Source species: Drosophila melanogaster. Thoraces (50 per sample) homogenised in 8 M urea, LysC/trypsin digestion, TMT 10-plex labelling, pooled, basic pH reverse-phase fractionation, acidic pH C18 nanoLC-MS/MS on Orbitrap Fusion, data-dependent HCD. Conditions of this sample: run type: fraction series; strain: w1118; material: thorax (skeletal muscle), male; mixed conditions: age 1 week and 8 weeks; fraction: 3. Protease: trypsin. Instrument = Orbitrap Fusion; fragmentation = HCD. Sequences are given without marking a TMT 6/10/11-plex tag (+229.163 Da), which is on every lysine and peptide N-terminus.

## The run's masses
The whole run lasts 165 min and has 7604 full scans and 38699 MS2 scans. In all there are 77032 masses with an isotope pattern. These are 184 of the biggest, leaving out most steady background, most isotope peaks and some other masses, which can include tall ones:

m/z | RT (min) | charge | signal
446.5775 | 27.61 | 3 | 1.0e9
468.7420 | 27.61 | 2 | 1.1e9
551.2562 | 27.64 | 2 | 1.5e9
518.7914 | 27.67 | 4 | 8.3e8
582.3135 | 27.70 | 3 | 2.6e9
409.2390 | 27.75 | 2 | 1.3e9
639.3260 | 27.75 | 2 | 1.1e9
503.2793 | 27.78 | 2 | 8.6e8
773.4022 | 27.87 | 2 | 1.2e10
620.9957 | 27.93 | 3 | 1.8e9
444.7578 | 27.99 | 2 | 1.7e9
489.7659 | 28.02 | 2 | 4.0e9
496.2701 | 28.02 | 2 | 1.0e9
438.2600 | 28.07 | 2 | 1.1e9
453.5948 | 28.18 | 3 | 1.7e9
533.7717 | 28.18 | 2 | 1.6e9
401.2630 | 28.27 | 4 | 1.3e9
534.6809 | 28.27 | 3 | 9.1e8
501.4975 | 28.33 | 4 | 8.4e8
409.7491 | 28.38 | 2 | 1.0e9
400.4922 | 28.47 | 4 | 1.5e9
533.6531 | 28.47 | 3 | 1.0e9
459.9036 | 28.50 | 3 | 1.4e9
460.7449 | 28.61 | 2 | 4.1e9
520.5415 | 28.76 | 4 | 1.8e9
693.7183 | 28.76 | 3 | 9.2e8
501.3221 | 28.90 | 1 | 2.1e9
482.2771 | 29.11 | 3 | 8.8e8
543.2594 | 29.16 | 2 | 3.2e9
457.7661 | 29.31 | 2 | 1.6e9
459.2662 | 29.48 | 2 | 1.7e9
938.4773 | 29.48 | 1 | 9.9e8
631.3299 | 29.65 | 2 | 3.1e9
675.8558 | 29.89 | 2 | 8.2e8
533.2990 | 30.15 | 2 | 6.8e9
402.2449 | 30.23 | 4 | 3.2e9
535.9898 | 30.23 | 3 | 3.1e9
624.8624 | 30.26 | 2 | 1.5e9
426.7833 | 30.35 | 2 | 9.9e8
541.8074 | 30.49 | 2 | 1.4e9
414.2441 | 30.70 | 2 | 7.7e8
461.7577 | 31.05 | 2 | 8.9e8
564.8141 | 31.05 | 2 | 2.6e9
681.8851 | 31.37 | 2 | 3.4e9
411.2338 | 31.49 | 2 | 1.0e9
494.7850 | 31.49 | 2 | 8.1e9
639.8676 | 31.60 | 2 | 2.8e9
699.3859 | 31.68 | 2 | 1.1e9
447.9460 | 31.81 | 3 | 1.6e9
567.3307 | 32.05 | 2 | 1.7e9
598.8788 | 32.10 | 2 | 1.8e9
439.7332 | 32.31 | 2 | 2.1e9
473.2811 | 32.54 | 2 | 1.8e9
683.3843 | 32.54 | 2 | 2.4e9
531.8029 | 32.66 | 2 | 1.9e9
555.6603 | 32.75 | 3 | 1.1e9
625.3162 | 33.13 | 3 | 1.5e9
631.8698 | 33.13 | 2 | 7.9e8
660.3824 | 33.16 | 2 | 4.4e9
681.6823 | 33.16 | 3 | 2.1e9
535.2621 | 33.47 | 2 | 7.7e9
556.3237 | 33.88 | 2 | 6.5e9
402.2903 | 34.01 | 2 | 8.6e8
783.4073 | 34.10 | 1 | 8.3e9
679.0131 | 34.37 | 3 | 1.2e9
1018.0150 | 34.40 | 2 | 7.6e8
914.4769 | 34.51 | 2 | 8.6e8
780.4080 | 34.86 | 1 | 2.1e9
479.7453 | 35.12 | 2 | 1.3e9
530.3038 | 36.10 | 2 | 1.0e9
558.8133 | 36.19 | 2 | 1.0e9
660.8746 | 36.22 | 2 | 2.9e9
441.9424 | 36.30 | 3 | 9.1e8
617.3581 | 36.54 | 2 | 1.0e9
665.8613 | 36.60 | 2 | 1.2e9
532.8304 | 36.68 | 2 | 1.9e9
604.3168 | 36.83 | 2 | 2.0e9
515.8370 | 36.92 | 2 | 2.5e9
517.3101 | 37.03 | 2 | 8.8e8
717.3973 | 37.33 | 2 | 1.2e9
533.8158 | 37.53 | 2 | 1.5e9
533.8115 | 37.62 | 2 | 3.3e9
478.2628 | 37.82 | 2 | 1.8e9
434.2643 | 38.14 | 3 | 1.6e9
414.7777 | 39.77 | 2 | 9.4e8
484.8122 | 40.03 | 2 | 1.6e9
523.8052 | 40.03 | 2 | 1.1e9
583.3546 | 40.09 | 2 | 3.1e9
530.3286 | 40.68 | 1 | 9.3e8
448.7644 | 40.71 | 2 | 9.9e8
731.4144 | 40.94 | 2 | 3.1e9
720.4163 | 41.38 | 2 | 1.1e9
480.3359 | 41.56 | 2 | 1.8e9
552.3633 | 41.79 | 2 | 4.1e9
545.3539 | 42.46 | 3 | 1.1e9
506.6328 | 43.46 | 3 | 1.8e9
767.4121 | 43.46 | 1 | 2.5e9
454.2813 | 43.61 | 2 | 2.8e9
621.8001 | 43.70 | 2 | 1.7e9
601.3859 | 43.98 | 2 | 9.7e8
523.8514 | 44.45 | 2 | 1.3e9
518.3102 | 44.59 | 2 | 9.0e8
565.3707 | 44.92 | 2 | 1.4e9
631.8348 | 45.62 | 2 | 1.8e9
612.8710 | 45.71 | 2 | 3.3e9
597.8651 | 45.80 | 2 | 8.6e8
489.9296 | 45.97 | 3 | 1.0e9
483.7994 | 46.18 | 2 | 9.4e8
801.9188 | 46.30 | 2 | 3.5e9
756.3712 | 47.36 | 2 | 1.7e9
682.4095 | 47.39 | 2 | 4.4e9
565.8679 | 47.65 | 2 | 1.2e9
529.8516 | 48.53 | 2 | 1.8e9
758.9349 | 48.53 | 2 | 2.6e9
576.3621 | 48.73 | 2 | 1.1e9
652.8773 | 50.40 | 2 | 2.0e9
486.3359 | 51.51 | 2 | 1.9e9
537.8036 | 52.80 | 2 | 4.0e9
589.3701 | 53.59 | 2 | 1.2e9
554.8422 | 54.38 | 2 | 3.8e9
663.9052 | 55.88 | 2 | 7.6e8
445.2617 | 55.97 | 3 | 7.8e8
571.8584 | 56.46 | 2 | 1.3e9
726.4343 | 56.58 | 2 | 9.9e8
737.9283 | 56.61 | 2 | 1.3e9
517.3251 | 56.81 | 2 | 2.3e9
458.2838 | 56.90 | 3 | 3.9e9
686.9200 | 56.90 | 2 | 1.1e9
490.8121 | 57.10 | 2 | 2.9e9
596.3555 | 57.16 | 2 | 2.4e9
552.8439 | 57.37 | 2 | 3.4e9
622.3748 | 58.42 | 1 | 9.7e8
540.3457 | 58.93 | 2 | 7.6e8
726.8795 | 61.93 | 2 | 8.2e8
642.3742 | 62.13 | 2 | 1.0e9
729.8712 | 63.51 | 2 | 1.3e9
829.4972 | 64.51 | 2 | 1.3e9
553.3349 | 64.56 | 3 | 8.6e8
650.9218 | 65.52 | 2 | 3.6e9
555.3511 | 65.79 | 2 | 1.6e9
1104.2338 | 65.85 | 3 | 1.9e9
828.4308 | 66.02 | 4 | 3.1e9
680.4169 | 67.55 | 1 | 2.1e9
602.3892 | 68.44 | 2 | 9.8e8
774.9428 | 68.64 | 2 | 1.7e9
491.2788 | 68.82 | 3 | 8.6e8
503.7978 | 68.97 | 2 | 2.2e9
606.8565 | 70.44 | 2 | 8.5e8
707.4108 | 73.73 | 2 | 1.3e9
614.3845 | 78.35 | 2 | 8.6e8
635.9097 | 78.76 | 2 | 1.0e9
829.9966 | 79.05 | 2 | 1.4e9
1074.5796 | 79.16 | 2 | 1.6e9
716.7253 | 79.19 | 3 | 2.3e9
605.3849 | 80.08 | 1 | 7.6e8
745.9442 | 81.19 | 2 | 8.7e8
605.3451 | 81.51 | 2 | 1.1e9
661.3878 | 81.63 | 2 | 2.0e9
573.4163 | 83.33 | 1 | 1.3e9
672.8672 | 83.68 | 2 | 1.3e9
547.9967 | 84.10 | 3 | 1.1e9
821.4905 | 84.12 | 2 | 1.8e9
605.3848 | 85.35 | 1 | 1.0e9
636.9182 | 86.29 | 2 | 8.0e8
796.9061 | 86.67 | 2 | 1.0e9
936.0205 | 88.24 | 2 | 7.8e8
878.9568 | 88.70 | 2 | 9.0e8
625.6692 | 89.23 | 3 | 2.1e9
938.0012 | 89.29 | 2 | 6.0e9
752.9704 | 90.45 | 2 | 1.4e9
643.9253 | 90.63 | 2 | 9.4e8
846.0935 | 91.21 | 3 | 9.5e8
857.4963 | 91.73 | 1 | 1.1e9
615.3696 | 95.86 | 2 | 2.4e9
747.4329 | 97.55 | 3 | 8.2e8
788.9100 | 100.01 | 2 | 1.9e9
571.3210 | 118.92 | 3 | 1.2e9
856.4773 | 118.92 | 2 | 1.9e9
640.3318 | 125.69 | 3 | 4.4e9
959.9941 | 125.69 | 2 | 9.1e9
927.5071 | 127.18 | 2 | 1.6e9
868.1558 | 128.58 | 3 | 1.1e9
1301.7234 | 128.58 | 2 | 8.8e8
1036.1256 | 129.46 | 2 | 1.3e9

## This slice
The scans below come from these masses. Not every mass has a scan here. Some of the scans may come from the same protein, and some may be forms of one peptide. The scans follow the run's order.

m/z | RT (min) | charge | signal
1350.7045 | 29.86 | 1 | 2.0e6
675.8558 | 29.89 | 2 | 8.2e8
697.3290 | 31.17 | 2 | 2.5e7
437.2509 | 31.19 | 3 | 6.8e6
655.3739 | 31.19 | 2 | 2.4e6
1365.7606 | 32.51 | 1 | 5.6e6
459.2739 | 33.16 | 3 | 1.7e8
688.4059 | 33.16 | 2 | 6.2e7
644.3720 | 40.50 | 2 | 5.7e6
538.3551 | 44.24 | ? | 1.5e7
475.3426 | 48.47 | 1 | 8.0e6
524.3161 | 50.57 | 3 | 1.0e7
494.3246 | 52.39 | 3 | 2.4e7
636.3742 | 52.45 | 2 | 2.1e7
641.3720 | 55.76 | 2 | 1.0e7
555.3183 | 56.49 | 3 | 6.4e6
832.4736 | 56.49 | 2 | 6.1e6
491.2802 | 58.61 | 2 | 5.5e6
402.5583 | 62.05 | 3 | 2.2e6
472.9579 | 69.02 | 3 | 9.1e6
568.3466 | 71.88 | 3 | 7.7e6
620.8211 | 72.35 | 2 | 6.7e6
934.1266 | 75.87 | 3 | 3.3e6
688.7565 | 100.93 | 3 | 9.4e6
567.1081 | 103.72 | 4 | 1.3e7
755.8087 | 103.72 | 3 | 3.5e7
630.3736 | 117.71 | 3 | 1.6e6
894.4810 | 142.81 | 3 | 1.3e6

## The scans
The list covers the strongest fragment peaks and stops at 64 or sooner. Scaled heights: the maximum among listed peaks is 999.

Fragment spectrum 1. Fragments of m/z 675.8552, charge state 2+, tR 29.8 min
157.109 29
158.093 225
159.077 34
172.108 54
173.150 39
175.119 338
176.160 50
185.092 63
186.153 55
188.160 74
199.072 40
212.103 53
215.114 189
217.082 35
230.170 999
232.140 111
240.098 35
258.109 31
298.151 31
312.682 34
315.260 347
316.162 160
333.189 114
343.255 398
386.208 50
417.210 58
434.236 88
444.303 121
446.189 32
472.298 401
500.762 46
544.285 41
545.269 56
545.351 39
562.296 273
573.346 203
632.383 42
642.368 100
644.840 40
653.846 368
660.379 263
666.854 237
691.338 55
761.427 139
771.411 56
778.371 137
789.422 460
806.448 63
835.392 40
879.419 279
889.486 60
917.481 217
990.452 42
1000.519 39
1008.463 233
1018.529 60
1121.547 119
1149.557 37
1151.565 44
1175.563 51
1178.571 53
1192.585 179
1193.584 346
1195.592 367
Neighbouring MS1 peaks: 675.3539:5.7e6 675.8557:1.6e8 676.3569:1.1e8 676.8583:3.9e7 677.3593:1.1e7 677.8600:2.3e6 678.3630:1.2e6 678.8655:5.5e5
Ranking:
1. LETSEQTTGR (0.99)
Source protein: Dual specificity protein phosphatase (MKP-like, X2JEB8)
Matched peaks: 157.109 y(1)-H2O | 158.093 y(1)-NH3 | 159.077 internal-TG | 175.119 y(1) | 199.072 internal-SE-H2O | 215.114 y(2)-NH3 | 217.082 internal-SE | 230.170 tag ion | 232.140 y(2) | 240.098 internal-EQ-H2O | 258.109 internal-EQ | 315.260 a(1) | 316.162 y(3)-NH3 | 333.189 y(3) | 343.255 b(1) | 417.210 y(4)-NH3 | 434.236 y(4) | 444.303 a(2) | 446.189 internal-TSEQ | 472.298 b(2) | 544.285 y(5)-H2O | 545.269 y(5)-NH3 | 545.351 a(3) | 562.296 y(5) | 573.346 b(3) | 632.383 a(4) | 642.368 b(4)-H2O | 660.379 b(4) | 666.854 prec-H2O++ | 691.338 y(6) | 761.427 a(5) | 771.411 b(5)-H2O | 778.371 y(7) | 789.422 b(5) | 879.419 y(8) | 889.486 a(6) | 917.481 b(6) | 990.452 y(9)-H2O | 1000.519 b(7)-H2O | 1008.463 y(9) | 1018.529 b(7)

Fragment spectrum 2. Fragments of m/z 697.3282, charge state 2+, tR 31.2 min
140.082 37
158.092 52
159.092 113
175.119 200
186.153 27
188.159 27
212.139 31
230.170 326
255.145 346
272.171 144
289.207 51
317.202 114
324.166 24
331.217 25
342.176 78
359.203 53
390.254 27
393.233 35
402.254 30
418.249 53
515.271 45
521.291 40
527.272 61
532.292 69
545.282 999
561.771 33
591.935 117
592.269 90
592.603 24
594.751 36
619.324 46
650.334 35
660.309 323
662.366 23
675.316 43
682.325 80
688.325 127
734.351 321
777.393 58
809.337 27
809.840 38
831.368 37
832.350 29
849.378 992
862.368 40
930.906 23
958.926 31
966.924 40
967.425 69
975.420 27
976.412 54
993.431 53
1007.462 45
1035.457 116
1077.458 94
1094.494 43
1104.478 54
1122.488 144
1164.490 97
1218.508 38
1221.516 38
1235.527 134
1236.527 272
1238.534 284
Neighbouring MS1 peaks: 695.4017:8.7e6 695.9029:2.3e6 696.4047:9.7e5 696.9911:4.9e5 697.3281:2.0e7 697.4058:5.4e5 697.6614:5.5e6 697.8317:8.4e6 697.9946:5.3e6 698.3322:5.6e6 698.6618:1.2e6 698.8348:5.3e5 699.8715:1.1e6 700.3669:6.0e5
Ranking:
1. STNSDDWSPR (0.99)
Source protein: Oxysterol-binding protein (Dmel\CG3860, A0A0B4LGH8)
Matched peaks: 158.092 y(1)-NH3 | 159.092 imm(W) | 175.119 y(1) | 230.170 tag ion | 255.145 y(2)-NH3 | 272.171 y(2) | 289.207 a(1) | 317.202 b(1) | 342.176 y(3)-NH3 | 359.203 y(3) | 390.254 a(2) | 418.249 b(2) | 527.272 y(4)-H2O | 532.292 b(3) | 545.282 y(4) | 619.324 b(4) | 660.309 y(5) | 688.325 prec-H2O++ | 734.351 b(5) | 831.368 b(6)-H2O | 832.350 b(6)-NH3 | 849.378 b(6) | 862.368 y(7) | 976.412 y(8) | 1007.462 a(7) | 1035.457 b(7) | 1077.458 y(9) | 1094.494 a(8) | 1104.478 b(8)-H2O | 1122.488 b(8)

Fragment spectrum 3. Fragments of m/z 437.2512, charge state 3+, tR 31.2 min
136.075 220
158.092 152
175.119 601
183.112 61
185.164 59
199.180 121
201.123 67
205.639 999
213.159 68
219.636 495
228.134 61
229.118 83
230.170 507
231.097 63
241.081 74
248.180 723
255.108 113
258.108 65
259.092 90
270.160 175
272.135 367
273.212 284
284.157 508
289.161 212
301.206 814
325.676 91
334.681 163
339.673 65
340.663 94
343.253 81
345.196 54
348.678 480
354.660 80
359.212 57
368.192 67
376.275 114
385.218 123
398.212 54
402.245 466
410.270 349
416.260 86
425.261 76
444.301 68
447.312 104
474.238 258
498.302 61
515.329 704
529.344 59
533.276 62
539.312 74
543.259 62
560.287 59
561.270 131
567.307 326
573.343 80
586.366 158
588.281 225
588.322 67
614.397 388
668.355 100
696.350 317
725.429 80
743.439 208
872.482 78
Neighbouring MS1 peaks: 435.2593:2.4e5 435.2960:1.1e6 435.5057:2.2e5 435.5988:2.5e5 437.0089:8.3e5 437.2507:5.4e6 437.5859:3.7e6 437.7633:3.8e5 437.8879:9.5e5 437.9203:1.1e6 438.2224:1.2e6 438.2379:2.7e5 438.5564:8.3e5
Ranking:
1. AHEEVLINR (0.99)
Source protein: LD45758p (MICAL-like, Q9VU34)
Matched peaks: 158.092 y(1)-NH3 | 175.119 y(1) | 185.164 internal-VL-CO | 201.123 internal-EV-CO | 213.159 internal-VL | 219.636 b(2)++ | 228.134 internal-IN | 229.118 internal-EV | 230.170 tag ion | 231.097 internal-EE-CO | 241.081 internal-EE-H2O | 259.092 internal-EE | 272.135 y(2)-NH3 | 273.212 a(1) | 284.157 b(3)++ | 289.161 y(2) | 301.206 b(1) | 339.673 b(4)-H2O++ | 348.678 b(4)++ | 385.218 y(3)-NH3 | 398.212 b(5)++ | 402.245 y(3) | 410.270 a(2) | 498.302 y(4)-NH3 | 515.329 y(4) | 539.312 a(3) | 567.307 b(3) | 614.397 y(5) | 668.355 a(4) | 696.350 b(4) | 725.429 y(6)-H2O | 743.439 y(6) | 872.482 y(7)

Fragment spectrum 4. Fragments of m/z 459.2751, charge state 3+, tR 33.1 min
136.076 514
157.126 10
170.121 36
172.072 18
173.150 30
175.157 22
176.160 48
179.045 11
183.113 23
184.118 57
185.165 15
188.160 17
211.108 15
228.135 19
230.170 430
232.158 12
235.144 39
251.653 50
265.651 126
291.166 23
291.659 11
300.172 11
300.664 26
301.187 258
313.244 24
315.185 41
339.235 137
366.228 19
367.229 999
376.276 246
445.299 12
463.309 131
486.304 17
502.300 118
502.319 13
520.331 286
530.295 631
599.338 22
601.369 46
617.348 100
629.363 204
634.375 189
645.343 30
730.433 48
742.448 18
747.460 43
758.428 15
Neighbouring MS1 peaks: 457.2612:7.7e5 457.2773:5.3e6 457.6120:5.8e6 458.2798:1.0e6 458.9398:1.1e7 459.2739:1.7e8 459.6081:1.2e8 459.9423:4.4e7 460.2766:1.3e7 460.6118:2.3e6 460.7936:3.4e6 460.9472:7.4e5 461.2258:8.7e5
Ranking:
1. HYVLNGSK (0.50)
2. HYVINGSK (0.50)
The I/L forms fit the peaks equally well.
Source protein: Very long-chain specific acyl-CoA dehydrogenase, mitochondrial (CG7461-RB, C9QPI7)
Matched peaks for the first candidate: 136.076 imm(Y) | 172.072 internal-NG | 184.118 b(1)++ | 228.135 internal-LN | 230.170 tag ion | 232.158 y(2)++ | 265.651 b(2)++ | 315.185 b(3)++ | 339.235 a(1) | 367.229 b(1) | 376.276 y(1) | 445.299 y(2)-H2O | 463.309 y(2) | 502.300 a(2) | 502.319 y(3)-H2O | 520.331 y(3) | 530.295 b(2) | 601.369 a(3) | 617.348 y(4)-NH3 | 629.363 b(3) | 634.375 y(4) | 730.433 y(5)-NH3 | 742.448 b(4) | 747.460 y(5)

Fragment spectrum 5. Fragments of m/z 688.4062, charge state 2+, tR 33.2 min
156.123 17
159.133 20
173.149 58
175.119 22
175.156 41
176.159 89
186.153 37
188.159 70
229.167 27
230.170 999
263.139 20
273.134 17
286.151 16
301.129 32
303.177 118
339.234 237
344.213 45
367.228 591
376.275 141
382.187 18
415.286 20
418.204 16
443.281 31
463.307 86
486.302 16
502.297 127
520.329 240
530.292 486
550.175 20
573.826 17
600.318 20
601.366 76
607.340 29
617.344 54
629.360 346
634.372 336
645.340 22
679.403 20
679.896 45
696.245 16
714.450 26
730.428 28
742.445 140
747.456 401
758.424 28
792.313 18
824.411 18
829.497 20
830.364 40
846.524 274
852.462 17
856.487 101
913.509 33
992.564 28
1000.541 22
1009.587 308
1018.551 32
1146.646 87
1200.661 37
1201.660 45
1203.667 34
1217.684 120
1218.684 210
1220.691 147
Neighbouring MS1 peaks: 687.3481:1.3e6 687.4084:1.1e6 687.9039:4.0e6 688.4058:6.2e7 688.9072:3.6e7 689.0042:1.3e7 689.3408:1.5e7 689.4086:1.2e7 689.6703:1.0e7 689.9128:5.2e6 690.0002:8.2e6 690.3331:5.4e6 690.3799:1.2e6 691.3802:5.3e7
Ranking:
1. HYVLNGSK (0.50)
2. HYVINGSK (0.50)
The I/L forms fit the peaks equally well.
Source protein: Very long-chain specific acyl-CoA dehydrogenase, mitochondrial (CG7461-RB, C9QPI7)
Matched peaks for the first candidate: 230.170 tag ion | 263.139 internal-YV | 339.234 a(1) | 367.228 b(1) | 376.275 y(1) | 463.307 y(2) | 502.297 a(2) | 520.329 y(3) | 530.292 b(2) | 601.366 a(3) | 617.344 y(4)-NH3 | 629.360 b(3) | 634.372 y(4) | 679.403 prec-H2O++ | 679.896 prec-NH3++ | 714.450 a(4) | 730.428 y(5)-NH3 | 742.445 b(4) | 747.456 y(5) | 829.497 y(6)-NH3 | 846.524 y(6) | 856.487 b(5) | 913.509 b(6) | 992.564 y(7)-NH3 | 1000.541 b(7) | 1009.587 y(7)

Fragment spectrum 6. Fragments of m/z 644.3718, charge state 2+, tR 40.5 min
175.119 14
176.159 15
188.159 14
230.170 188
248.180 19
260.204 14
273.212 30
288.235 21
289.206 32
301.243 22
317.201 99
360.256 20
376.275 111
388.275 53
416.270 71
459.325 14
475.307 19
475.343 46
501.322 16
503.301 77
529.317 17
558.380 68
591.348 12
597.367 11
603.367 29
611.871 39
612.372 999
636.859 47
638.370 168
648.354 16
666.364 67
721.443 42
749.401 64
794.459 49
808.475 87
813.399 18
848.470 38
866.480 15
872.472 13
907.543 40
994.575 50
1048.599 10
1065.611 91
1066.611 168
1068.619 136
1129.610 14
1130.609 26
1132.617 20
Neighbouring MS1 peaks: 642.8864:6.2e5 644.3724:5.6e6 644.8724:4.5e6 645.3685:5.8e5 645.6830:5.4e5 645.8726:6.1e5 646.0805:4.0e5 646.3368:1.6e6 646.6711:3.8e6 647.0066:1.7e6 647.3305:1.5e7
Ranking:
1. SVSYM(ox)VK (0.99)
Source protein: GH10454p (Dmel\CG10562, Q961Q8)
Matched peaks: 230.170 tag ion | 289.206 a(1) | 317.201 b(1) | 376.275 y(1) | 388.275 a(2) | 416.270 b(2) | 475.307 a(3) | 475.343 y(2) | 503.301 b(3) | 558.380 y(3)-CH4SO | 612.372 prec-CH4SO++ | 638.370 a(4) | 648.354 b(4)-H2O | 666.364 b(4) | 721.443 y(4)-CH4SO | 749.401 b(5)-CH4SO | 808.475 y(5)-CH4SO | 813.399 b(5) | 848.470 b(6)-CH4SO | 872.472 y(5) | 907.543 y(6)-CH4SO

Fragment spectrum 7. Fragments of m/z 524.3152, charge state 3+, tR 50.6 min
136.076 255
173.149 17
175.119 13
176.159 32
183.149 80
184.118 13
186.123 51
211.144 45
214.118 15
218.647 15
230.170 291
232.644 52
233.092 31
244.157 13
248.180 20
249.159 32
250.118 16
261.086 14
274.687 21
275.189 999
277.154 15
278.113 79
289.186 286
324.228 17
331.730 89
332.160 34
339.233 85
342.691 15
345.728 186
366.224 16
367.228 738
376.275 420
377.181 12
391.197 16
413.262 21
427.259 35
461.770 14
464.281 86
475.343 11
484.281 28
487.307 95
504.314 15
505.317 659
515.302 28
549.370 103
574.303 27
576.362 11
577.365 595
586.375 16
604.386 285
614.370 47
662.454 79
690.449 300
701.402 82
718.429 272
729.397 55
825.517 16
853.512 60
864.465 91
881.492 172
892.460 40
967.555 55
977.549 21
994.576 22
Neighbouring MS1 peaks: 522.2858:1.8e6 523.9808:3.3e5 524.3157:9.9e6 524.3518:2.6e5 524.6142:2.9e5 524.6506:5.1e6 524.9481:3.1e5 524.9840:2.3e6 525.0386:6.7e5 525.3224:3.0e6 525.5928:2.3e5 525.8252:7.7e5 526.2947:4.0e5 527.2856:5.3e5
Ranking:
1. HPLIYNVEK (0.99)
Source protein: Cullin-4A (Cul4, Q5BI50)
Matched peaks: 136.076 imm(Y) | 183.149 internal-PL-CO | 184.118 b(1)++ | 186.123 internal-NV-CO | 211.144 internal-PL | 214.118 internal-NV | 230.170 tag ion | 232.644 b(2)++ | 244.157 y(2)-H2O++ | 249.159 internal-IY-CO | 250.118 internal-YN-CO | 277.154 internal-IY | 278.113 internal-YN | 289.186 b(3)++ | 324.228 internal-PLI | 339.233 a(1) | 345.728 b(4)++ | 367.228 b(1) | 376.275 y(1) | 377.181 internal-YNV | 391.197 internal-IYN | 427.259 b(5)++ | 464.281 b(2) | 484.281 b(6)++ | 487.307 y(2)-H2O | 505.317 y(2) | 549.370 a(3) | 577.365 b(3) | 586.375 y(3)-H2O | 604.386 y(3) | 662.454 a(4) | 690.449 b(4) | 701.402 y(4)-NH3 | 718.429 y(4) | 825.517 a(5) | 853.512 b(5) | 864.465 y(5)-NH3 | 881.492 y(5) | 967.555 b(6) | 977.549 y(6)-NH3 | 994.576 y(6)

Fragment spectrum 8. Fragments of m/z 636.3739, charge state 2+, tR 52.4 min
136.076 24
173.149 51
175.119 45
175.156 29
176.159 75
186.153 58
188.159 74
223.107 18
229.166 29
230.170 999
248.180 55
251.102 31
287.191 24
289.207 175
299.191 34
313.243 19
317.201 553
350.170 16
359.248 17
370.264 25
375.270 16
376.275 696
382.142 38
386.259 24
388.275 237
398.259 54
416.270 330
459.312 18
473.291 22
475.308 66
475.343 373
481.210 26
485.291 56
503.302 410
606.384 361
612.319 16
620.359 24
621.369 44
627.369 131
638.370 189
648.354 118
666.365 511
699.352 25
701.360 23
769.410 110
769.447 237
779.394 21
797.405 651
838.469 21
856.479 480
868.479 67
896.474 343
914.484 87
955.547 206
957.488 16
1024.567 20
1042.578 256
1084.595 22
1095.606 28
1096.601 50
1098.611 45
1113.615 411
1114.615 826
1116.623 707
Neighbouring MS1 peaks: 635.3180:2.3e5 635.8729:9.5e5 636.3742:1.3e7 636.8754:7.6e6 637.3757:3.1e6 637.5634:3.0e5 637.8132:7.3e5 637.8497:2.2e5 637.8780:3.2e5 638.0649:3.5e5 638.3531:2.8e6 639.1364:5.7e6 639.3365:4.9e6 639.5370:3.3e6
Compared with scan 6, the neutral mass is about 16.00 Da lighter. Shared peaks include scan 6's b(1), b(2), b(3), b(4), y(1) and y(2). Shifted by that mass: that scan's b(5) to 797.405, y(5) to 856.479.
Ranking:
1. SVSYMVK (0.99)
Source protein: GH10454p (Dmel\CG10562, Q961Q8)
Matched peaks: 136.076 imm(Y) | 223.107 internal-SY-CO | 230.170 tag ion | 251.102 internal-SY | 289.207 a(1) | 317.201 b(1) | 350.170 internal-VSY | 359.248 y(1)-NH3 | 376.275 y(1) | 382.142 internal-SYM | 388.275 a(2) | 398.259 b(2)-H2O | 416.270 b(2) | 475.308 a(3) | 475.343 y(2) | 481.210 internal-VSYM | 485.291 b(3)-H2O | 503.302 b(3) | 606.384 y(3) | 627.369 prec-H2O++ | 638.370 a(4) | 648.354 b(4)-H2O | 666.365 b(4) | 769.410 a(5) | 769.447 y(4) | 779.394 b(5)-H2O | 797.405 b(5) | 838.469 y(5)-H2O | 856.479 y(5) | 868.479 a(6) | 896.474 b(6) | 955.547 y(6)

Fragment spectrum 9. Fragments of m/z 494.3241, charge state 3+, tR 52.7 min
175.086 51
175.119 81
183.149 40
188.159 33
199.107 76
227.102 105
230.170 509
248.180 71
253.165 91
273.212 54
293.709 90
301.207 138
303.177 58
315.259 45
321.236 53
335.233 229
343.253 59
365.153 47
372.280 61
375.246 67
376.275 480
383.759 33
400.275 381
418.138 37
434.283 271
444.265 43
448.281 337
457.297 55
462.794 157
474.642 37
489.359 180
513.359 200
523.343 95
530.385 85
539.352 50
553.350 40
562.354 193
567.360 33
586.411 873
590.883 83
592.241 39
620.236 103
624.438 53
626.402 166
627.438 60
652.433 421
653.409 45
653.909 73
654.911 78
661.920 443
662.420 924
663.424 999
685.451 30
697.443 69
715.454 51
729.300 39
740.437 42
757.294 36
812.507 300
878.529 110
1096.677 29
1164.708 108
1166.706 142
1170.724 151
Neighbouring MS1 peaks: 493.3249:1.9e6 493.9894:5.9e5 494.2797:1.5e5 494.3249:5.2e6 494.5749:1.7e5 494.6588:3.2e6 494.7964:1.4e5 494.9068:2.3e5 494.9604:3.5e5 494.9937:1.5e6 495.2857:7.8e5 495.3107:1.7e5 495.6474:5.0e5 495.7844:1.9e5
Ranking:
1. AVLRPEPLK (0.99)
Source protein: AT17867p (Mtl, Q7JWS8)
Matched peaks: 199.107 internal-PE-CO | 227.102 internal-PE | 230.170 tag ion | 273.212 a(1) | 293.709 y(3)++ | 301.207 b(1) | 335.233 b(4)++ | 372.280 a(2) | 375.246 b(5)-NH3++ | 376.275 y(1) | 383.759 b(5)++ | 400.275 b(2) | 448.281 b(6)++ | 489.359 y(2) | 513.359 b(3) | 553.350 b(8)++ | 586.411 y(3) | 590.883 y(8)++ | 652.433 b(4)-NH3 | 697.443 y(4)-H2O | 715.454 y(4) | 812.507 y(5) | 878.529 b(6)-NH3

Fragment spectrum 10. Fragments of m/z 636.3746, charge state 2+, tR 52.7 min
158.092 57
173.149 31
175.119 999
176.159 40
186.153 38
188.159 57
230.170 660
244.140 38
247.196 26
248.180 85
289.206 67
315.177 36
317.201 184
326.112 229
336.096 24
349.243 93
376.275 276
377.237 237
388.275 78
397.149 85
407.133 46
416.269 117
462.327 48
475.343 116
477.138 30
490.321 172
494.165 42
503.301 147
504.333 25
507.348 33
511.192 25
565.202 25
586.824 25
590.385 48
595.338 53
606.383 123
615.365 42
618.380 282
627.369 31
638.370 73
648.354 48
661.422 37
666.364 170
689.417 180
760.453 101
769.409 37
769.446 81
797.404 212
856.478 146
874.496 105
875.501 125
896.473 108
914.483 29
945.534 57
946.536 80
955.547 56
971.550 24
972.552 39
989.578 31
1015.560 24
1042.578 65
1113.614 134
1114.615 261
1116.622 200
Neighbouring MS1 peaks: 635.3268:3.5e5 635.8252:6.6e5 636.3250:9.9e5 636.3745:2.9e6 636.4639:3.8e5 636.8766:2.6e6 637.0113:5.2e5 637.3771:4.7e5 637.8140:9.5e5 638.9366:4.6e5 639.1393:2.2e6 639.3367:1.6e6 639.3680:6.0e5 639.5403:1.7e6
The same precursor as scan 8 and at about the same time. Shared peaks include scan 8's b(5), b(6), y(1), y(2), y(3), y(4), y(5) and y(6).
Ranking:
1. SVSYMVK (0.99)
Source protein: GH10454p (Dmel\CG10562, Q961Q8)
Matched peaks: 230.170 tag ion | 289.206 a(1) | 317.201 b(1) | 376.275 y(1) | 388.275 a(2) | 416.269 b(2) | 475.343 y(2) | 503.301 b(3) | 606.383 y(3) | 627.369 prec-H2O++ | 638.370 a(4) | 648.354 b(4)-H2O | 666.364 b(4) | 769.409 a(5) | 769.446 y(4) | 797.404 b(5) | 856.478 y(5) | 896.473 b(6) | 955.547 y(6)

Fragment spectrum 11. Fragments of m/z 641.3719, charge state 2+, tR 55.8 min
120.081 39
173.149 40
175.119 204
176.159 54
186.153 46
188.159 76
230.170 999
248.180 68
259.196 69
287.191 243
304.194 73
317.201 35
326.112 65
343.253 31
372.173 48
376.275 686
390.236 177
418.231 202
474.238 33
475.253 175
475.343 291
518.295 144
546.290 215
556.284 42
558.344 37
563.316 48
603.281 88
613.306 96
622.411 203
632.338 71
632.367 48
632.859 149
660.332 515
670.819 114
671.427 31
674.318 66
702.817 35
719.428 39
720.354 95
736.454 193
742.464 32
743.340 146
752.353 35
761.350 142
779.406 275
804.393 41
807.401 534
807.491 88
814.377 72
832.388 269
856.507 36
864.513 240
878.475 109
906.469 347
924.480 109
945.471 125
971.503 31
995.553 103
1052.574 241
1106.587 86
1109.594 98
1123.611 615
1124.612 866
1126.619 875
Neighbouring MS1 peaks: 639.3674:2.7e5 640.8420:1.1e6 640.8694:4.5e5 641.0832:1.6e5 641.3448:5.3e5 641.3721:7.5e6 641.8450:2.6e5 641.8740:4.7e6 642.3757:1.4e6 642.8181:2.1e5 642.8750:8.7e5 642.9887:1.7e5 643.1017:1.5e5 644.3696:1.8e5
Ranking:
1. GMGANFVK (0.99)
Source protein: GH10454p (Dmel\CG10562, Q961Q8)
Matched peaks: 120.081 imm(F) | 230.170 tag ion | 259.196 a(1) | 287.191 b(1) | 376.275 y(1) | 390.236 a(2) | 418.231 b(2) | 475.253 b(3) | 475.343 y(2) | 518.295 a(4) | 546.290 b(4) | 622.411 y(3) | 632.338 a(5) | 632.367 prec-H2O++ | 632.859 prec-NH3++ | 660.332 b(5) | 719.428 y(4)-NH3 | 736.454 y(4) | 779.406 a(6) | 807.401 b(6) | 807.491 y(5) | 864.513 y(6) | 878.475 a(7) | 906.469 b(7) | 995.553 y(7)

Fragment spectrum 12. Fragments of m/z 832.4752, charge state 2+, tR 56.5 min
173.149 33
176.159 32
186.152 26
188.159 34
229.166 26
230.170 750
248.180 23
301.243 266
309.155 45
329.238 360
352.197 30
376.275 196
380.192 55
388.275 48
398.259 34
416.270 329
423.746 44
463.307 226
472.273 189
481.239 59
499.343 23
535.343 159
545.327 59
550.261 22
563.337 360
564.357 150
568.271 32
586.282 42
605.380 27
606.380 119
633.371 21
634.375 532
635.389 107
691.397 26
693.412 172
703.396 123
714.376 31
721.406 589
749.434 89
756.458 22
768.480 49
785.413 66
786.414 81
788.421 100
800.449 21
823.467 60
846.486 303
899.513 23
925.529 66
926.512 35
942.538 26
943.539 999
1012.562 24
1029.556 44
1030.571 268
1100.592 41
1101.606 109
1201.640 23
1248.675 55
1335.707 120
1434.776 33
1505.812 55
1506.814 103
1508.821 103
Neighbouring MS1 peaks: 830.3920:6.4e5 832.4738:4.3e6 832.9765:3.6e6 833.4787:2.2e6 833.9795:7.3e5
Ranking:
1. VSFASPPNATSK (0.99)
Source protein: Secretory 16, isoform I (Sec16, X2JEM2)
Matched peaks: 230.170 tag ion | 301.243 a(1) | 309.155 internal-PPN | 329.238 b(1) | 376.275 y(1) | 380.192 internal-PPNA | 388.275 a(2) | 398.259 b(2)-H2O | 416.270 b(2) | 423.746 y(6)++ | 463.307 y(2) | 472.273 y(7)++ | 481.239 internal-PPNAT | 535.343 a(3) | 545.327 b(3)-H2O | 563.337 b(3) | 564.357 y(3) | 568.271 internal-PPNATS | 606.380 a(4) | 634.375 b(4) | 635.389 y(4) | 693.412 a(5) | 703.396 b(5)-H2O | 721.406 b(5) | 749.434 y(5) | 800.449 b(6)-H2O | 823.467 prec-H2O++ | 846.486 y(6) | 925.529 y(7)-H2O | 926.512 y(7)-NH3 | 943.539 y(7) | 1012.562 y(8)-H2O | 1029.556 b(8) | 1030.571 y(8) | 1100.592 b(9) | 1101.606 y(9) | 1201.640 b(10) | 1248.675 y(10) | 1335.707 y(11)

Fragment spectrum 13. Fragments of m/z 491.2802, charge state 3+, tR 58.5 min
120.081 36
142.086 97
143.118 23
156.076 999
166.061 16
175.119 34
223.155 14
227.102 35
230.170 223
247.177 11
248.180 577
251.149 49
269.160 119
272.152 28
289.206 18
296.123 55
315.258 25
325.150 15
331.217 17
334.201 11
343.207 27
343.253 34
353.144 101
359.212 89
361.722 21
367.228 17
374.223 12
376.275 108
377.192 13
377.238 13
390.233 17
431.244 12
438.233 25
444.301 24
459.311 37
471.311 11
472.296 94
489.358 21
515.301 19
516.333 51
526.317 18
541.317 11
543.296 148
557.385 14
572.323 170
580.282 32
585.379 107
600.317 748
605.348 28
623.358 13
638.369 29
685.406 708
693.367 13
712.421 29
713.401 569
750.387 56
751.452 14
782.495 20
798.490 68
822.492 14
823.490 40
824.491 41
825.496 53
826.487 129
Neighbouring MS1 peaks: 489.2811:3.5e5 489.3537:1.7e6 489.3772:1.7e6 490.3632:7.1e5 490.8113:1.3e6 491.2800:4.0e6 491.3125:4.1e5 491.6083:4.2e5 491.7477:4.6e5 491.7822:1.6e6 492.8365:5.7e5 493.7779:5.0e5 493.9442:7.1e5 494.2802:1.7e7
Ranking:
1. EILHGLNGSFR (0.60)
Source protein: SD03967p (ABCG1, Q8T9E6), if the peptide is right
Matched peaks: 120.081 imm(F) | 175.119 y(1) | 230.170 tag ion | 331.217 a(1) | 359.212 b(1) | 361.722 b(4)++ | 390.233 b(5)++ | 444.301 a(2) | 472.296 b(2) | 557.385 a(3) | 580.282 y(5) | 585.379 b(3) | 693.367 y(6) | 750.387 y(7)

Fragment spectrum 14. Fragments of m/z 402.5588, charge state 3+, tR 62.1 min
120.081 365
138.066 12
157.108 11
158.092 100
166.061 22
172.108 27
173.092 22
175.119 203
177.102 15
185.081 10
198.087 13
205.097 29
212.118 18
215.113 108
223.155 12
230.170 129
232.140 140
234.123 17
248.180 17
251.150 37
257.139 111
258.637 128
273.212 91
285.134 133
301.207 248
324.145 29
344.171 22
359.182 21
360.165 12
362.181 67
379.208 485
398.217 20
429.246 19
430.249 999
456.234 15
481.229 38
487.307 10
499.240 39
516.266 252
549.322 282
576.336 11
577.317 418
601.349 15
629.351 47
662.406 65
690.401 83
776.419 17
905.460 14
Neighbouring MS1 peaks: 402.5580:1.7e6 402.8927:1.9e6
Ranking:
1. AEFLHFGR (0.99)
Source protein: Probable cytochrome P450 6a18 (Cyp6a18, Q9VB31)
Matched peaks: 120.081 imm(F) | 157.108 y(1)-H2O | 158.092 y(1)-NH3 | 175.119 y(1) | 177.102 internal-FG-CO | 205.097 internal-FG | 215.113 y(2)-NH3 | 223.155 internal-LH-CO | 230.170 tag ion | 232.140 y(2) | 251.150 internal-LH | 257.139 internal-HF-CO | 258.637 y(4)++ | 273.212 a(1) | 285.134 internal-HF | 301.207 b(1) | 362.181 y(3)-NH3 | 379.208 y(3) | 398.217 internal-FLH | 430.249 b(2) | 499.240 y(4)-NH3 | 516.266 y(4) | 549.322 a(3) | 577.317 b(3) | 629.351 y(5) | 662.406 a(4) | 690.401 b(4) | 776.419 y(6) | 905.460 y(7)

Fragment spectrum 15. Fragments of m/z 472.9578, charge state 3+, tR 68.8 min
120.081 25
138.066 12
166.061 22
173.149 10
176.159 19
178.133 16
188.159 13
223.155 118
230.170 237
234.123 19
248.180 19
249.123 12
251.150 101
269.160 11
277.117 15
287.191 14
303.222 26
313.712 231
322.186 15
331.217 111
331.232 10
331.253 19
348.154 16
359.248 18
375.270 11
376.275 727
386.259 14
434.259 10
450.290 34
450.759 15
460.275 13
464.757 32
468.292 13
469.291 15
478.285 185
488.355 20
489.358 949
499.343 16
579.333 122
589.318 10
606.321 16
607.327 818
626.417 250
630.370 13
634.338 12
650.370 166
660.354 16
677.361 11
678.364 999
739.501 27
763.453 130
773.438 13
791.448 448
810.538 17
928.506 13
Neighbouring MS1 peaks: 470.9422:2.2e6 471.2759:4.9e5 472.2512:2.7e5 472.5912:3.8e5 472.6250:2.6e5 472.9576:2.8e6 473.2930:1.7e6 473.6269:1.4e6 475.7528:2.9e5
Ranking:
1. TFEALHLK (0.99)
Source protein: DEAD-box helicase Dbp80 (Dbp80, O61305)
Matched peaks: 120.081 imm(F) | 223.155 internal-LH-CO | 230.170 tag ion | 249.123 internal-FE-CO | 251.150 internal-LH | 277.117 internal-FE | 303.222 a(1) | 313.712 y(3)++ | 322.186 internal-ALH | 331.217 b(1) | 348.154 internal-FEA | 359.248 y(1)-NH3 | 376.275 y(1) | 450.290 a(2) | 460.275 b(2)-H2O | 464.757 b(6)++ | 478.285 b(2) | 489.358 y(2) | 579.333 a(3) | 589.318 b(3)-H2O | 607.327 b(3) | 626.417 y(3) | 650.370 a(4) | 660.354 b(4)-H2O | 678.364 b(4) | 739.501 y(4) | 763.453 a(5) | 773.438 b(5)-H2O | 791.448 b(5) | 810.538 y(5) | 928.506 b(6)

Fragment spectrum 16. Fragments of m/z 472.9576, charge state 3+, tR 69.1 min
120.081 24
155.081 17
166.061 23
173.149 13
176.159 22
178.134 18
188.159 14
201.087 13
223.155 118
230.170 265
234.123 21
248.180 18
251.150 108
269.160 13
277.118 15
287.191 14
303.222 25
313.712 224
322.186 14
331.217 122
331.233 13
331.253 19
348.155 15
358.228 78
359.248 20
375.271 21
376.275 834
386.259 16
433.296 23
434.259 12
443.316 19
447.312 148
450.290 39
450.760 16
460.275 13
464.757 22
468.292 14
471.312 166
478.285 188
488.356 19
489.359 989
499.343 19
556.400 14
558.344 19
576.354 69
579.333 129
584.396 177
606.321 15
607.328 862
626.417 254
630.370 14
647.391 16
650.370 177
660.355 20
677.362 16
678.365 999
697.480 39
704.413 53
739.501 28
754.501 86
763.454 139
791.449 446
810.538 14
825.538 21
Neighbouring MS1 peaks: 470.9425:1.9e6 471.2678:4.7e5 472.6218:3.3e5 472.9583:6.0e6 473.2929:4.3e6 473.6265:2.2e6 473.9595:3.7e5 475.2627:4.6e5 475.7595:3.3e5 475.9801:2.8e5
The same precursor as scan 15 and at about the same time. The peaks in common include that scan's b(5), b(6)++, y(1), y(2), y(3), y(3)++, y(4) and y(5).
Ranking:
1. TFEALHLK (0.99)
Source protein: DEAD-box helicase Dbp80 (Dbp80, O61305)
Matched peaks: 120.081 imm(F) | 201.087 internal-EA | 223.155 internal-LH-CO | 230.170 tag ion | 251.150 internal-LH | 277.118 internal-FE | 303.222 a(1) | 313.712 y(3)++ | 322.186 internal-ALH | 331.217 b(1) | 348.155 internal-FEA | 359.248 y(1)-NH3 | 376.275 y(1) | 450.290 a(2) | 460.275 b(2)-H2O | 464.757 b(6)++ | 478.285 b(2) | 489.359 y(2) | 579.333 a(3) | 607.328 b(3) | 626.417 y(3) | 650.370 a(4) | 660.355 b(4)-H2O | 678.365 b(4) | 739.501 y(4) | 763.454 a(5) | 791.449 b(5) | 810.538 y(5)

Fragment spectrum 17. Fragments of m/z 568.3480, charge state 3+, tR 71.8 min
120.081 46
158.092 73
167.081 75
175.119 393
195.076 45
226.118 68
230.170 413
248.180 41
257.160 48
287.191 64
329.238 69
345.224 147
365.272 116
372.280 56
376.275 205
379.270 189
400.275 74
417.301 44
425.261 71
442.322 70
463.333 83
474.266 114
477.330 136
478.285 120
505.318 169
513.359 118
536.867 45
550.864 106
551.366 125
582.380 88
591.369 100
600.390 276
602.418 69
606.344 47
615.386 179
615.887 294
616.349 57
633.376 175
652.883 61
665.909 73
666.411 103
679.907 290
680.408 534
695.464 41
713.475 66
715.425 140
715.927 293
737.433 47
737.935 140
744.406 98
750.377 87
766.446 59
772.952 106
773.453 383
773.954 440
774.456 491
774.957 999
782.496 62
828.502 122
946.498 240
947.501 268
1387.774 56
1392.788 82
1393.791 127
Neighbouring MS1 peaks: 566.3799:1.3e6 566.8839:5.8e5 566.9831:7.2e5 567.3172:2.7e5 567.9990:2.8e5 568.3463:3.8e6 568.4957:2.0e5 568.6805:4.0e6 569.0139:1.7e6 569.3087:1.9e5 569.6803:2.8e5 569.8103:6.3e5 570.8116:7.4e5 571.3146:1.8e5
Ranking:
1. GLKPVFEEAVR (0.99)
Source protein: AT17867p (Mtl, Q7JWS8)
Matched peaks: 120.081 imm(F) | 158.092 y(1)-NH3 | 175.119 y(1) | 230.170 tag ion | 257.160 y(2)-NH3 | 287.191 b(1) | 345.224 y(3) | 372.280 a(2) | 379.270 b(3)++ | 400.275 b(2) | 474.266 y(4) | 477.330 b(5)++ | 550.864 b(6)++ | 551.366 b(6)++ isotope | 615.386 b(7)++ | 679.907 b(8)++ | 715.425 b(9)++ | 750.377 y(6) | 946.498 y(8) | 947.501 y(8) isotope

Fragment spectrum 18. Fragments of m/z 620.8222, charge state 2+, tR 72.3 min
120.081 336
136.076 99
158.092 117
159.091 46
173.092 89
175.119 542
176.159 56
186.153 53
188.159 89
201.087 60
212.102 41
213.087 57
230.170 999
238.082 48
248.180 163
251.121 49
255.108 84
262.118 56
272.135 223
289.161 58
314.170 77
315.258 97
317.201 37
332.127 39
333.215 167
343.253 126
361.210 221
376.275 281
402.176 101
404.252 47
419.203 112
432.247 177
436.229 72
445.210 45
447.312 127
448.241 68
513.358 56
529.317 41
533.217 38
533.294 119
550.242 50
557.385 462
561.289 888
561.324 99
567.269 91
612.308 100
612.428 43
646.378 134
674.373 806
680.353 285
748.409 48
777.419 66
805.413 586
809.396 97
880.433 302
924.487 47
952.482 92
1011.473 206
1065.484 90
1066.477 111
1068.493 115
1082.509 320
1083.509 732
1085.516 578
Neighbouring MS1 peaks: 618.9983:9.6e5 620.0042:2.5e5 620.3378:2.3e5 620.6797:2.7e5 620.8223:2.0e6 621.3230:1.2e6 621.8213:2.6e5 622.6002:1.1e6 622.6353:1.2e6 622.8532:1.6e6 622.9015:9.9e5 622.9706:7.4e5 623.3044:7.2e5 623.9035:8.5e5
Ranking:
1. MAEIMFNR (0.99)
Source protein: LD27406p (Dmel\CG8531, Q7K0W1)
Matched peaks: 120.081 imm(F) | 158.092 y(1)-NH3 | 173.092 internal-AE-CO | 175.119 y(1) | 201.087 internal-AE | 230.170 tag ion | 262.118 internal-FN | 272.135 y(2)-NH3 | 289.161 y(2) | 314.170 internal-AEI | 333.215 a(1) | 361.210 b(1) | 404.252 a(2) | 419.203 y(3)-NH3 | 432.247 b(2) | 436.229 y(3) | 445.210 internal-AEIM | 533.294 a(3) | 550.242 y(4)-NH3 | 561.289 b(3) | 567.269 y(4) | 612.308 prec-NH3++ | 646.378 a(4) | 674.373 b(4) | 680.353 y(5) | 777.419 a(5) | 805.413 b(5) | 809.396 y(6) | 880.433 y(7) | 924.487 a(6) | 952.482 b(6)

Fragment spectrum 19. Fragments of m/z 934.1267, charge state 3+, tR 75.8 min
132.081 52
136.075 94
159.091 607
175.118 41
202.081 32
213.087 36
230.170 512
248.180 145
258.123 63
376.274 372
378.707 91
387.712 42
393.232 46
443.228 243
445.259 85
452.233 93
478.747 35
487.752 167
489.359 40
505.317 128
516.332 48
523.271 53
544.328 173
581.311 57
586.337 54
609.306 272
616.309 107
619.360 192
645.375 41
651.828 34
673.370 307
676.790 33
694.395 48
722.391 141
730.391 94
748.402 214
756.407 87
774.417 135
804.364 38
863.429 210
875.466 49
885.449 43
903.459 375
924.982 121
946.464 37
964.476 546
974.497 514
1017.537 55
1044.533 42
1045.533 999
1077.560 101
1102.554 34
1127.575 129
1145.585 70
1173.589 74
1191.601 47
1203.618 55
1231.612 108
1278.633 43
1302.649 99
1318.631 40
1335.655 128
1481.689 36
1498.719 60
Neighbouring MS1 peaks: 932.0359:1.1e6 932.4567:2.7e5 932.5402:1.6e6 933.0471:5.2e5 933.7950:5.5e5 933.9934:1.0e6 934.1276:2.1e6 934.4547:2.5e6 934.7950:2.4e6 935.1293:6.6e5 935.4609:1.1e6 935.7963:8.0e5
Ranking:
1. TNVETEAAWAYGSNITDENEK (0.99)
Source protein: Angiotensin-converting enzyme (Ance, Q10714)
Matched peaks: 136.075 imm(Y) | 159.091 imm(W) | 202.081 internal-SN | 230.170 tag ion | 258.123 internal-AW | 376.274 y(1) | 445.259 b(2) | 505.317 y(2) | 516.332 a(3) | 544.328 b(3) | 619.360 y(3) | 645.375 a(4) | 673.370 b(4) | 730.391 y(4)-H2O | 748.402 y(4) | 756.407 b(5)-H2O | 774.417 b(5) | 863.429 y(5) | 875.466 a(6) | 885.449 b(6)-H2O | 903.459 b(6) | 946.464 y(6)-H2O | 964.476 y(6) | 974.497 b(7) | 1017.537 a(8) | 1045.533 b(8) | 1077.560 y(7) | 1173.589 y(8)-H2O | 1191.601 y(8) | 1203.618 a(9) | 1231.612 b(9) | 1278.633 y(9) | 1302.649 b(10) | 1318.631 y(10)-NH3 | 1335.655 y(10) | 1481.689 y(11)-NH3 | 1498.719 y(11)

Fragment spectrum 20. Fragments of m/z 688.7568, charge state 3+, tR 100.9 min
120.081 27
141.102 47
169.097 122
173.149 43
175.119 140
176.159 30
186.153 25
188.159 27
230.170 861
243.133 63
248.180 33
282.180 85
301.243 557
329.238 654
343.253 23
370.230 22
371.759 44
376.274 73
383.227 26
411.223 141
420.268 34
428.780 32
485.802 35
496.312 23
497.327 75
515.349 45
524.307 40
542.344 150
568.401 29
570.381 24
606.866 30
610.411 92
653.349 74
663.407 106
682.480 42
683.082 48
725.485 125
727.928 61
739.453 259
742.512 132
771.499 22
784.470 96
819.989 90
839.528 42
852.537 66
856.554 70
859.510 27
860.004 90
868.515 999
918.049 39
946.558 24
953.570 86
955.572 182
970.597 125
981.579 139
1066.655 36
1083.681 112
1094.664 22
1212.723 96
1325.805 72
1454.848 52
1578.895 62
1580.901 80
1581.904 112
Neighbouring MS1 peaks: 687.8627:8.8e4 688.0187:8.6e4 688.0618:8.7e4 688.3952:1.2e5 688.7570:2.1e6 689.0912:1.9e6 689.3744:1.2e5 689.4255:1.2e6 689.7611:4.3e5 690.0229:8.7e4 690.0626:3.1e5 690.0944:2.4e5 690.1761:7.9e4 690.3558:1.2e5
Ranking:
1. VPALELELNNPIKR (0.99)
Source protein: GM23292p (ND-B17, Q9V3W2)
Matched peaks: 141.102 internal-PA-CO | 169.097 internal-PA | 175.119 y(1) | 230.170 tag ion | 243.133 internal-LE | 282.180 internal-PAL | 301.243 a(1) | 329.238 b(1) | 371.759 y(4)++ | 411.223 internal-PALE | 420.268 y(5)-NH3++ | 428.780 y(5)++ | 485.802 y(6)++ | 497.327 b(3) | 515.349 y(2)-NH3 | 524.307 internal-PALEL | 542.344 y(7)++ | 568.401 internal-PIK | 606.866 y(8)++ | 610.411 b(4) | 653.349 internal-PALELE | 663.407 y(9)++ | 683.082 prec-NH3+++ | 725.485 y(4)-NH3 | 727.928 y(10)++ | 739.453 b(5) | 742.512 y(4) | 784.470 y(11)++ | 819.989 y(12)++ | 839.528 y(5)-NH3 | 852.537 b(6) | 856.554 y(5) | 859.510 y(13)-H2O++ | 860.004 y(13)-NH3++ | 868.515 y(13)++ | 953.570 y(6)-NH3 | 970.597 y(6) | 981.579 b(7) | 1066.655 y(7)-NH3 | 1083.681 y(7) | 1094.664 b(8) | 1212.723 y(8) | 1325.805 y(9) | 1454.848 y(10)

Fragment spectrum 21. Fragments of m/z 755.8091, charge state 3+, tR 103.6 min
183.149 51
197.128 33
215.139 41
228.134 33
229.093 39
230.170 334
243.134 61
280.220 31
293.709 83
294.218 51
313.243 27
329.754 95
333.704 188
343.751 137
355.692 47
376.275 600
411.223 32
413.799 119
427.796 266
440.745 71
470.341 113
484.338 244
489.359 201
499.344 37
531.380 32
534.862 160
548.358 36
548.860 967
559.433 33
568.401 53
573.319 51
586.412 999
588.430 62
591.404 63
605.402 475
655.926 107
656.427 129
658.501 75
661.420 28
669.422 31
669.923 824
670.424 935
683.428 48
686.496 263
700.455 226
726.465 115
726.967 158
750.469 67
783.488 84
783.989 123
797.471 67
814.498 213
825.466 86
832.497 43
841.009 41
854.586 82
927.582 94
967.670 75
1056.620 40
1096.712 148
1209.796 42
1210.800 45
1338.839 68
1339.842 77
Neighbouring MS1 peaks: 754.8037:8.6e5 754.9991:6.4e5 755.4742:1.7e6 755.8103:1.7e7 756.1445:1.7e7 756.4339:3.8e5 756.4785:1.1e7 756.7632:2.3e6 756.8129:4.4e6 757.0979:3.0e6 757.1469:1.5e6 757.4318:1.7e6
Ranking:
1. KVPALELELNNPIK (0.99)
Source protein: GM23292p (ND-B17, Q9V3W2)
Matched peaks: 197.128 internal-VP | 215.139 internal-LE-CO | 228.134 internal-LN | 229.093 internal-NN | 230.170 tag ion | 243.134 internal-LE | 293.709 y(3)++ | 294.218 b(1)++ | 343.751 b(2)++ | 376.275 y(1) | 411.223 internal-PALE | 427.796 b(4)++ | 484.338 b(5)++ | 489.359 y(2) | 548.860 b(6)++ | 559.433 a(1) | 568.401 y(3)-H2O | 586.412 y(3) | 605.402 b(7)++ | 658.501 a(2) | 669.923 b(8)++ | 670.424 b(8)++ isotope | 683.428 y(4)-NH3 | 686.496 b(2) | 700.455 y(4) | 726.465 b(9)++ | 726.967 b(9)++ isotope | 783.488 b(10)++ | 783.989 b(10)++ isotope | 797.471 y(5)-NH3 | 814.498 y(5) | 854.586 b(4) | 927.582 y(6) | 967.670 b(5) | 1056.620 y(7) | 1096.712 b(6) | 1209.796 b(7) | 1210.800 b(7) isotope | 1338.839 b(8) | 1339.842 b(8) isotope

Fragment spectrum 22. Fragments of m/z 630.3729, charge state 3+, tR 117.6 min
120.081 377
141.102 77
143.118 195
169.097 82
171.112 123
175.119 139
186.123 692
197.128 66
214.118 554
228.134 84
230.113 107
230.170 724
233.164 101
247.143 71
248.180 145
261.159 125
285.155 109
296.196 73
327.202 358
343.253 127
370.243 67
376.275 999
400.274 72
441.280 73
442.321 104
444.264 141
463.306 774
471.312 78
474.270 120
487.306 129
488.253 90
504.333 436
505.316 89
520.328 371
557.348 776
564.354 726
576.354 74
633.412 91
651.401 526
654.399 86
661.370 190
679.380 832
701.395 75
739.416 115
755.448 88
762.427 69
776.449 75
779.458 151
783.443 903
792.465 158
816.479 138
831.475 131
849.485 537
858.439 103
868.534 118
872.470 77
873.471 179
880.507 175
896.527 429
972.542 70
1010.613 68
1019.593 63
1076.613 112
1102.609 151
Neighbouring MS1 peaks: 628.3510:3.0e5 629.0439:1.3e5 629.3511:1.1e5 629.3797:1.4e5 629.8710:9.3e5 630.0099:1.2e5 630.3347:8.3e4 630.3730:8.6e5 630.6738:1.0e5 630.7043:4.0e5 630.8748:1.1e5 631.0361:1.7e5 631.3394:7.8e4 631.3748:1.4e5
Ranking:
1. LVDPELITQFQK (0.99)
Source protein: N(6)-adenosine-methyltransferase MT-A70-like protein (Mettl3, Q9VCE6)
Matched peaks: 120.081 imm(F) | 230.170 tag ion | 343.253 b(1) | 376.275 y(1) | 442.321 b(2) | 487.306 y(2)-NH3 | 504.333 y(2) | 557.348 b(3) | 651.401 y(3) | 654.399 b(4) | 755.448 a(5) | 762.427 y(4)-NH3 | 779.458 y(4) | 783.443 b(5) | 868.534 a(6) | 880.507 y(5) | 896.527 b(6)

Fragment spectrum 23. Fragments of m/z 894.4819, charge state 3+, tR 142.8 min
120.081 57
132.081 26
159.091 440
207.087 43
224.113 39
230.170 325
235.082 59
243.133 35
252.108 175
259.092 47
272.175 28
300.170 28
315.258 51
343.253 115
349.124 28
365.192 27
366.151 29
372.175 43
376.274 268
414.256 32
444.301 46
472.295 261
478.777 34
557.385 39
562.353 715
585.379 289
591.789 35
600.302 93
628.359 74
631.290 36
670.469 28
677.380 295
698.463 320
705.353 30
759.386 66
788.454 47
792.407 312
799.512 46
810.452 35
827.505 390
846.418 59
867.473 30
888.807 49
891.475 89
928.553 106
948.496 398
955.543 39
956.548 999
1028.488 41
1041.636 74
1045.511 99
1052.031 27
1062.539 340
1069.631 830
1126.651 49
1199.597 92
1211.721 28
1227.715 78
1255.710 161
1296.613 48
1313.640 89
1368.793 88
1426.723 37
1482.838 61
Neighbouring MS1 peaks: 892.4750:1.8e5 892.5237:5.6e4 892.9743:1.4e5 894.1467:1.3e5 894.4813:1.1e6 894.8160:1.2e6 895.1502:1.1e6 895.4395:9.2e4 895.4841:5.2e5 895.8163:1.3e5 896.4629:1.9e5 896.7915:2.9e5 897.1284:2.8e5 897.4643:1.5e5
Ranking:
1. LELLEELWLNHNGVDDWK (0.99)
Source protein: Dynein axonemal assembly factor 1 homolog (sds22, Q9U3W5)
Matched peaks: 159.091 imm(W) | 224.113 internal-NH-CO | 230.170 tag ion | 243.133 internal-EL | 252.108 internal-NH | 259.092 internal-EE | 272.175 internal-LW-CO | 300.170 internal-LW | 315.258 a(1) | 343.253 b(1) | 365.192 internal-LNH | 366.151 internal-NHN | 372.175 internal-LEE | 376.274 y(1) | 444.301 a(2) | 472.295 b(2) | 557.385 a(3) | 562.353 y(2) | 585.379 b(3) | 591.789 y(8)-NH3++ | 600.302 y(8)++ | 670.469 a(4) | 677.380 y(3) | 698.463 b(4) | 705.353 y(10)-NH3++ | 792.407 y(4) | 799.512 a(5) | 810.452 b(11)++ | 827.505 b(5) | 867.473 b(12)++ | 888.807 prec-NH3+++ | 891.475 y(5) | 928.553 a(6) | 948.496 y(6) | 956.548 b(6) | 1041.636 a(7) | 1045.511 y(7)-NH3 | 1052.031 b(16)-NH3++ | 1062.539 y(7) | 1069.631 b(7) | 1199.597 y(8) | 1227.715 a(8) | 1255.710 b(8) | 1296.613 y(9)-NH3 | 1313.640 y(9) | 1368.793 b(9) | 1426.723 y(10) | 1482.838 b(10)

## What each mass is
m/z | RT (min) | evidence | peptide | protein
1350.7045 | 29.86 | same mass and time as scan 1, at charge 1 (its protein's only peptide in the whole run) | LETSEQTTGR | MKP-like (rests on one peptide)
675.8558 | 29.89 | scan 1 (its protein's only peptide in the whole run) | LETSEQTTGR | MKP-like (rests on one peptide)
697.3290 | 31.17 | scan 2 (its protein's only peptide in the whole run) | STNSDDWSPR | Oxysterol-binding protein (A0A0B4LGH8) (rests on one peptide)
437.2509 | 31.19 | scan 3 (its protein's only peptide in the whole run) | AHEEVLINR | MICAL-like (rests on one peptide)
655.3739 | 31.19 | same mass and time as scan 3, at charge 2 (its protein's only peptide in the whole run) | AHEEVLINR | MICAL-like (rests on one peptide)
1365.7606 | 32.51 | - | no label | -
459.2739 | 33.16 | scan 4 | HYVLNGSK (I or L uncertain) | Very long-chain specific acyl-CoA dehydrogenase, mitochondrial (C9QPI7)
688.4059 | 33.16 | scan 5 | HYVLNGSK (I or L uncertain) | Very long-chain specific acyl-CoA dehydrogenase, mitochondrial (C9QPI7)
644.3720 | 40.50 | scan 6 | SVSYM(ox)VK | GH10454p (Q961Q8)
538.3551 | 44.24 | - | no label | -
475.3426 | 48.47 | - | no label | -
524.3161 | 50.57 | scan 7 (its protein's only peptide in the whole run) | HPLIYNVEK | Cul4 (rests on one peptide)
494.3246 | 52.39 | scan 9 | AVLRPEPLK | Mtl
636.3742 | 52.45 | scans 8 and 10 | SVSYMVK | GH10454p (Q961Q8)
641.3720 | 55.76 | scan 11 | GMGANFVK | GH10454p (Q961Q8)
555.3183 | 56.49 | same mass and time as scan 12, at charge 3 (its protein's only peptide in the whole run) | VSFASPPNATSK | Sec16 (rests on one peptide)
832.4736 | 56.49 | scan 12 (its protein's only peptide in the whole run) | VSFASPPNATSK | Sec16 (rests on one peptide)
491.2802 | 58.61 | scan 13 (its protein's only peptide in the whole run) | EILHGLNGSFR (uncertain) | ABCG1, if the peptide is right (rests on one peptide)
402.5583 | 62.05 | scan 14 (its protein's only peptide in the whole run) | AEFLHFGR | Cyp6a18 (rests on one peptide)
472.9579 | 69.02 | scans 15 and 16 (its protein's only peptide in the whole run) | TFEALHLK | Dbp80 (rests on one peptide)
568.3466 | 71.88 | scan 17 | GLKPVFEEAVR | Mtl
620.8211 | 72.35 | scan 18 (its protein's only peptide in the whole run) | MAEIMFNR | LD27406p (Q7K0W1) (rests on one peptide)
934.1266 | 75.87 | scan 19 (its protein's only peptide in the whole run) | TNVETEAAWAYGSNITDENEK | Ance (rests on one peptide)
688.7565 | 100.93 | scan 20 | VPALELELNNPIKR | ND-B17
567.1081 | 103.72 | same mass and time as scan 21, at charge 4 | KVPALELELNNPIK | ND-B17
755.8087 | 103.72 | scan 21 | KVPALELELNNPIK | ND-B17
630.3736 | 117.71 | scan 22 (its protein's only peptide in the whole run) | LVDPELITQFQK | Mettl3 (rests on one peptide)
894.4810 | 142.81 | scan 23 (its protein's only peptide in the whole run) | LELLEELWLNHNGVDDWK | sds22 (rests on one peptide)

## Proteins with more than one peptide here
- Scans 6, 8, 10 and 11: 2 peptides of GH10454p (Dmel\CG10562, Q961Q8). These scans cover residues 64-70 and 201-208 of its 405 residues.
- Scans 9 and 17: 2 peptides of AT17867p (Mtl, Q7JWS8). These scans cover residues 167-186 of its 195 residues.
- Scans 20 and 21: 2 peptides of GM23292p (ND-B17, Q9V3W2). These scans cover residues 54-68 of its 167 residues.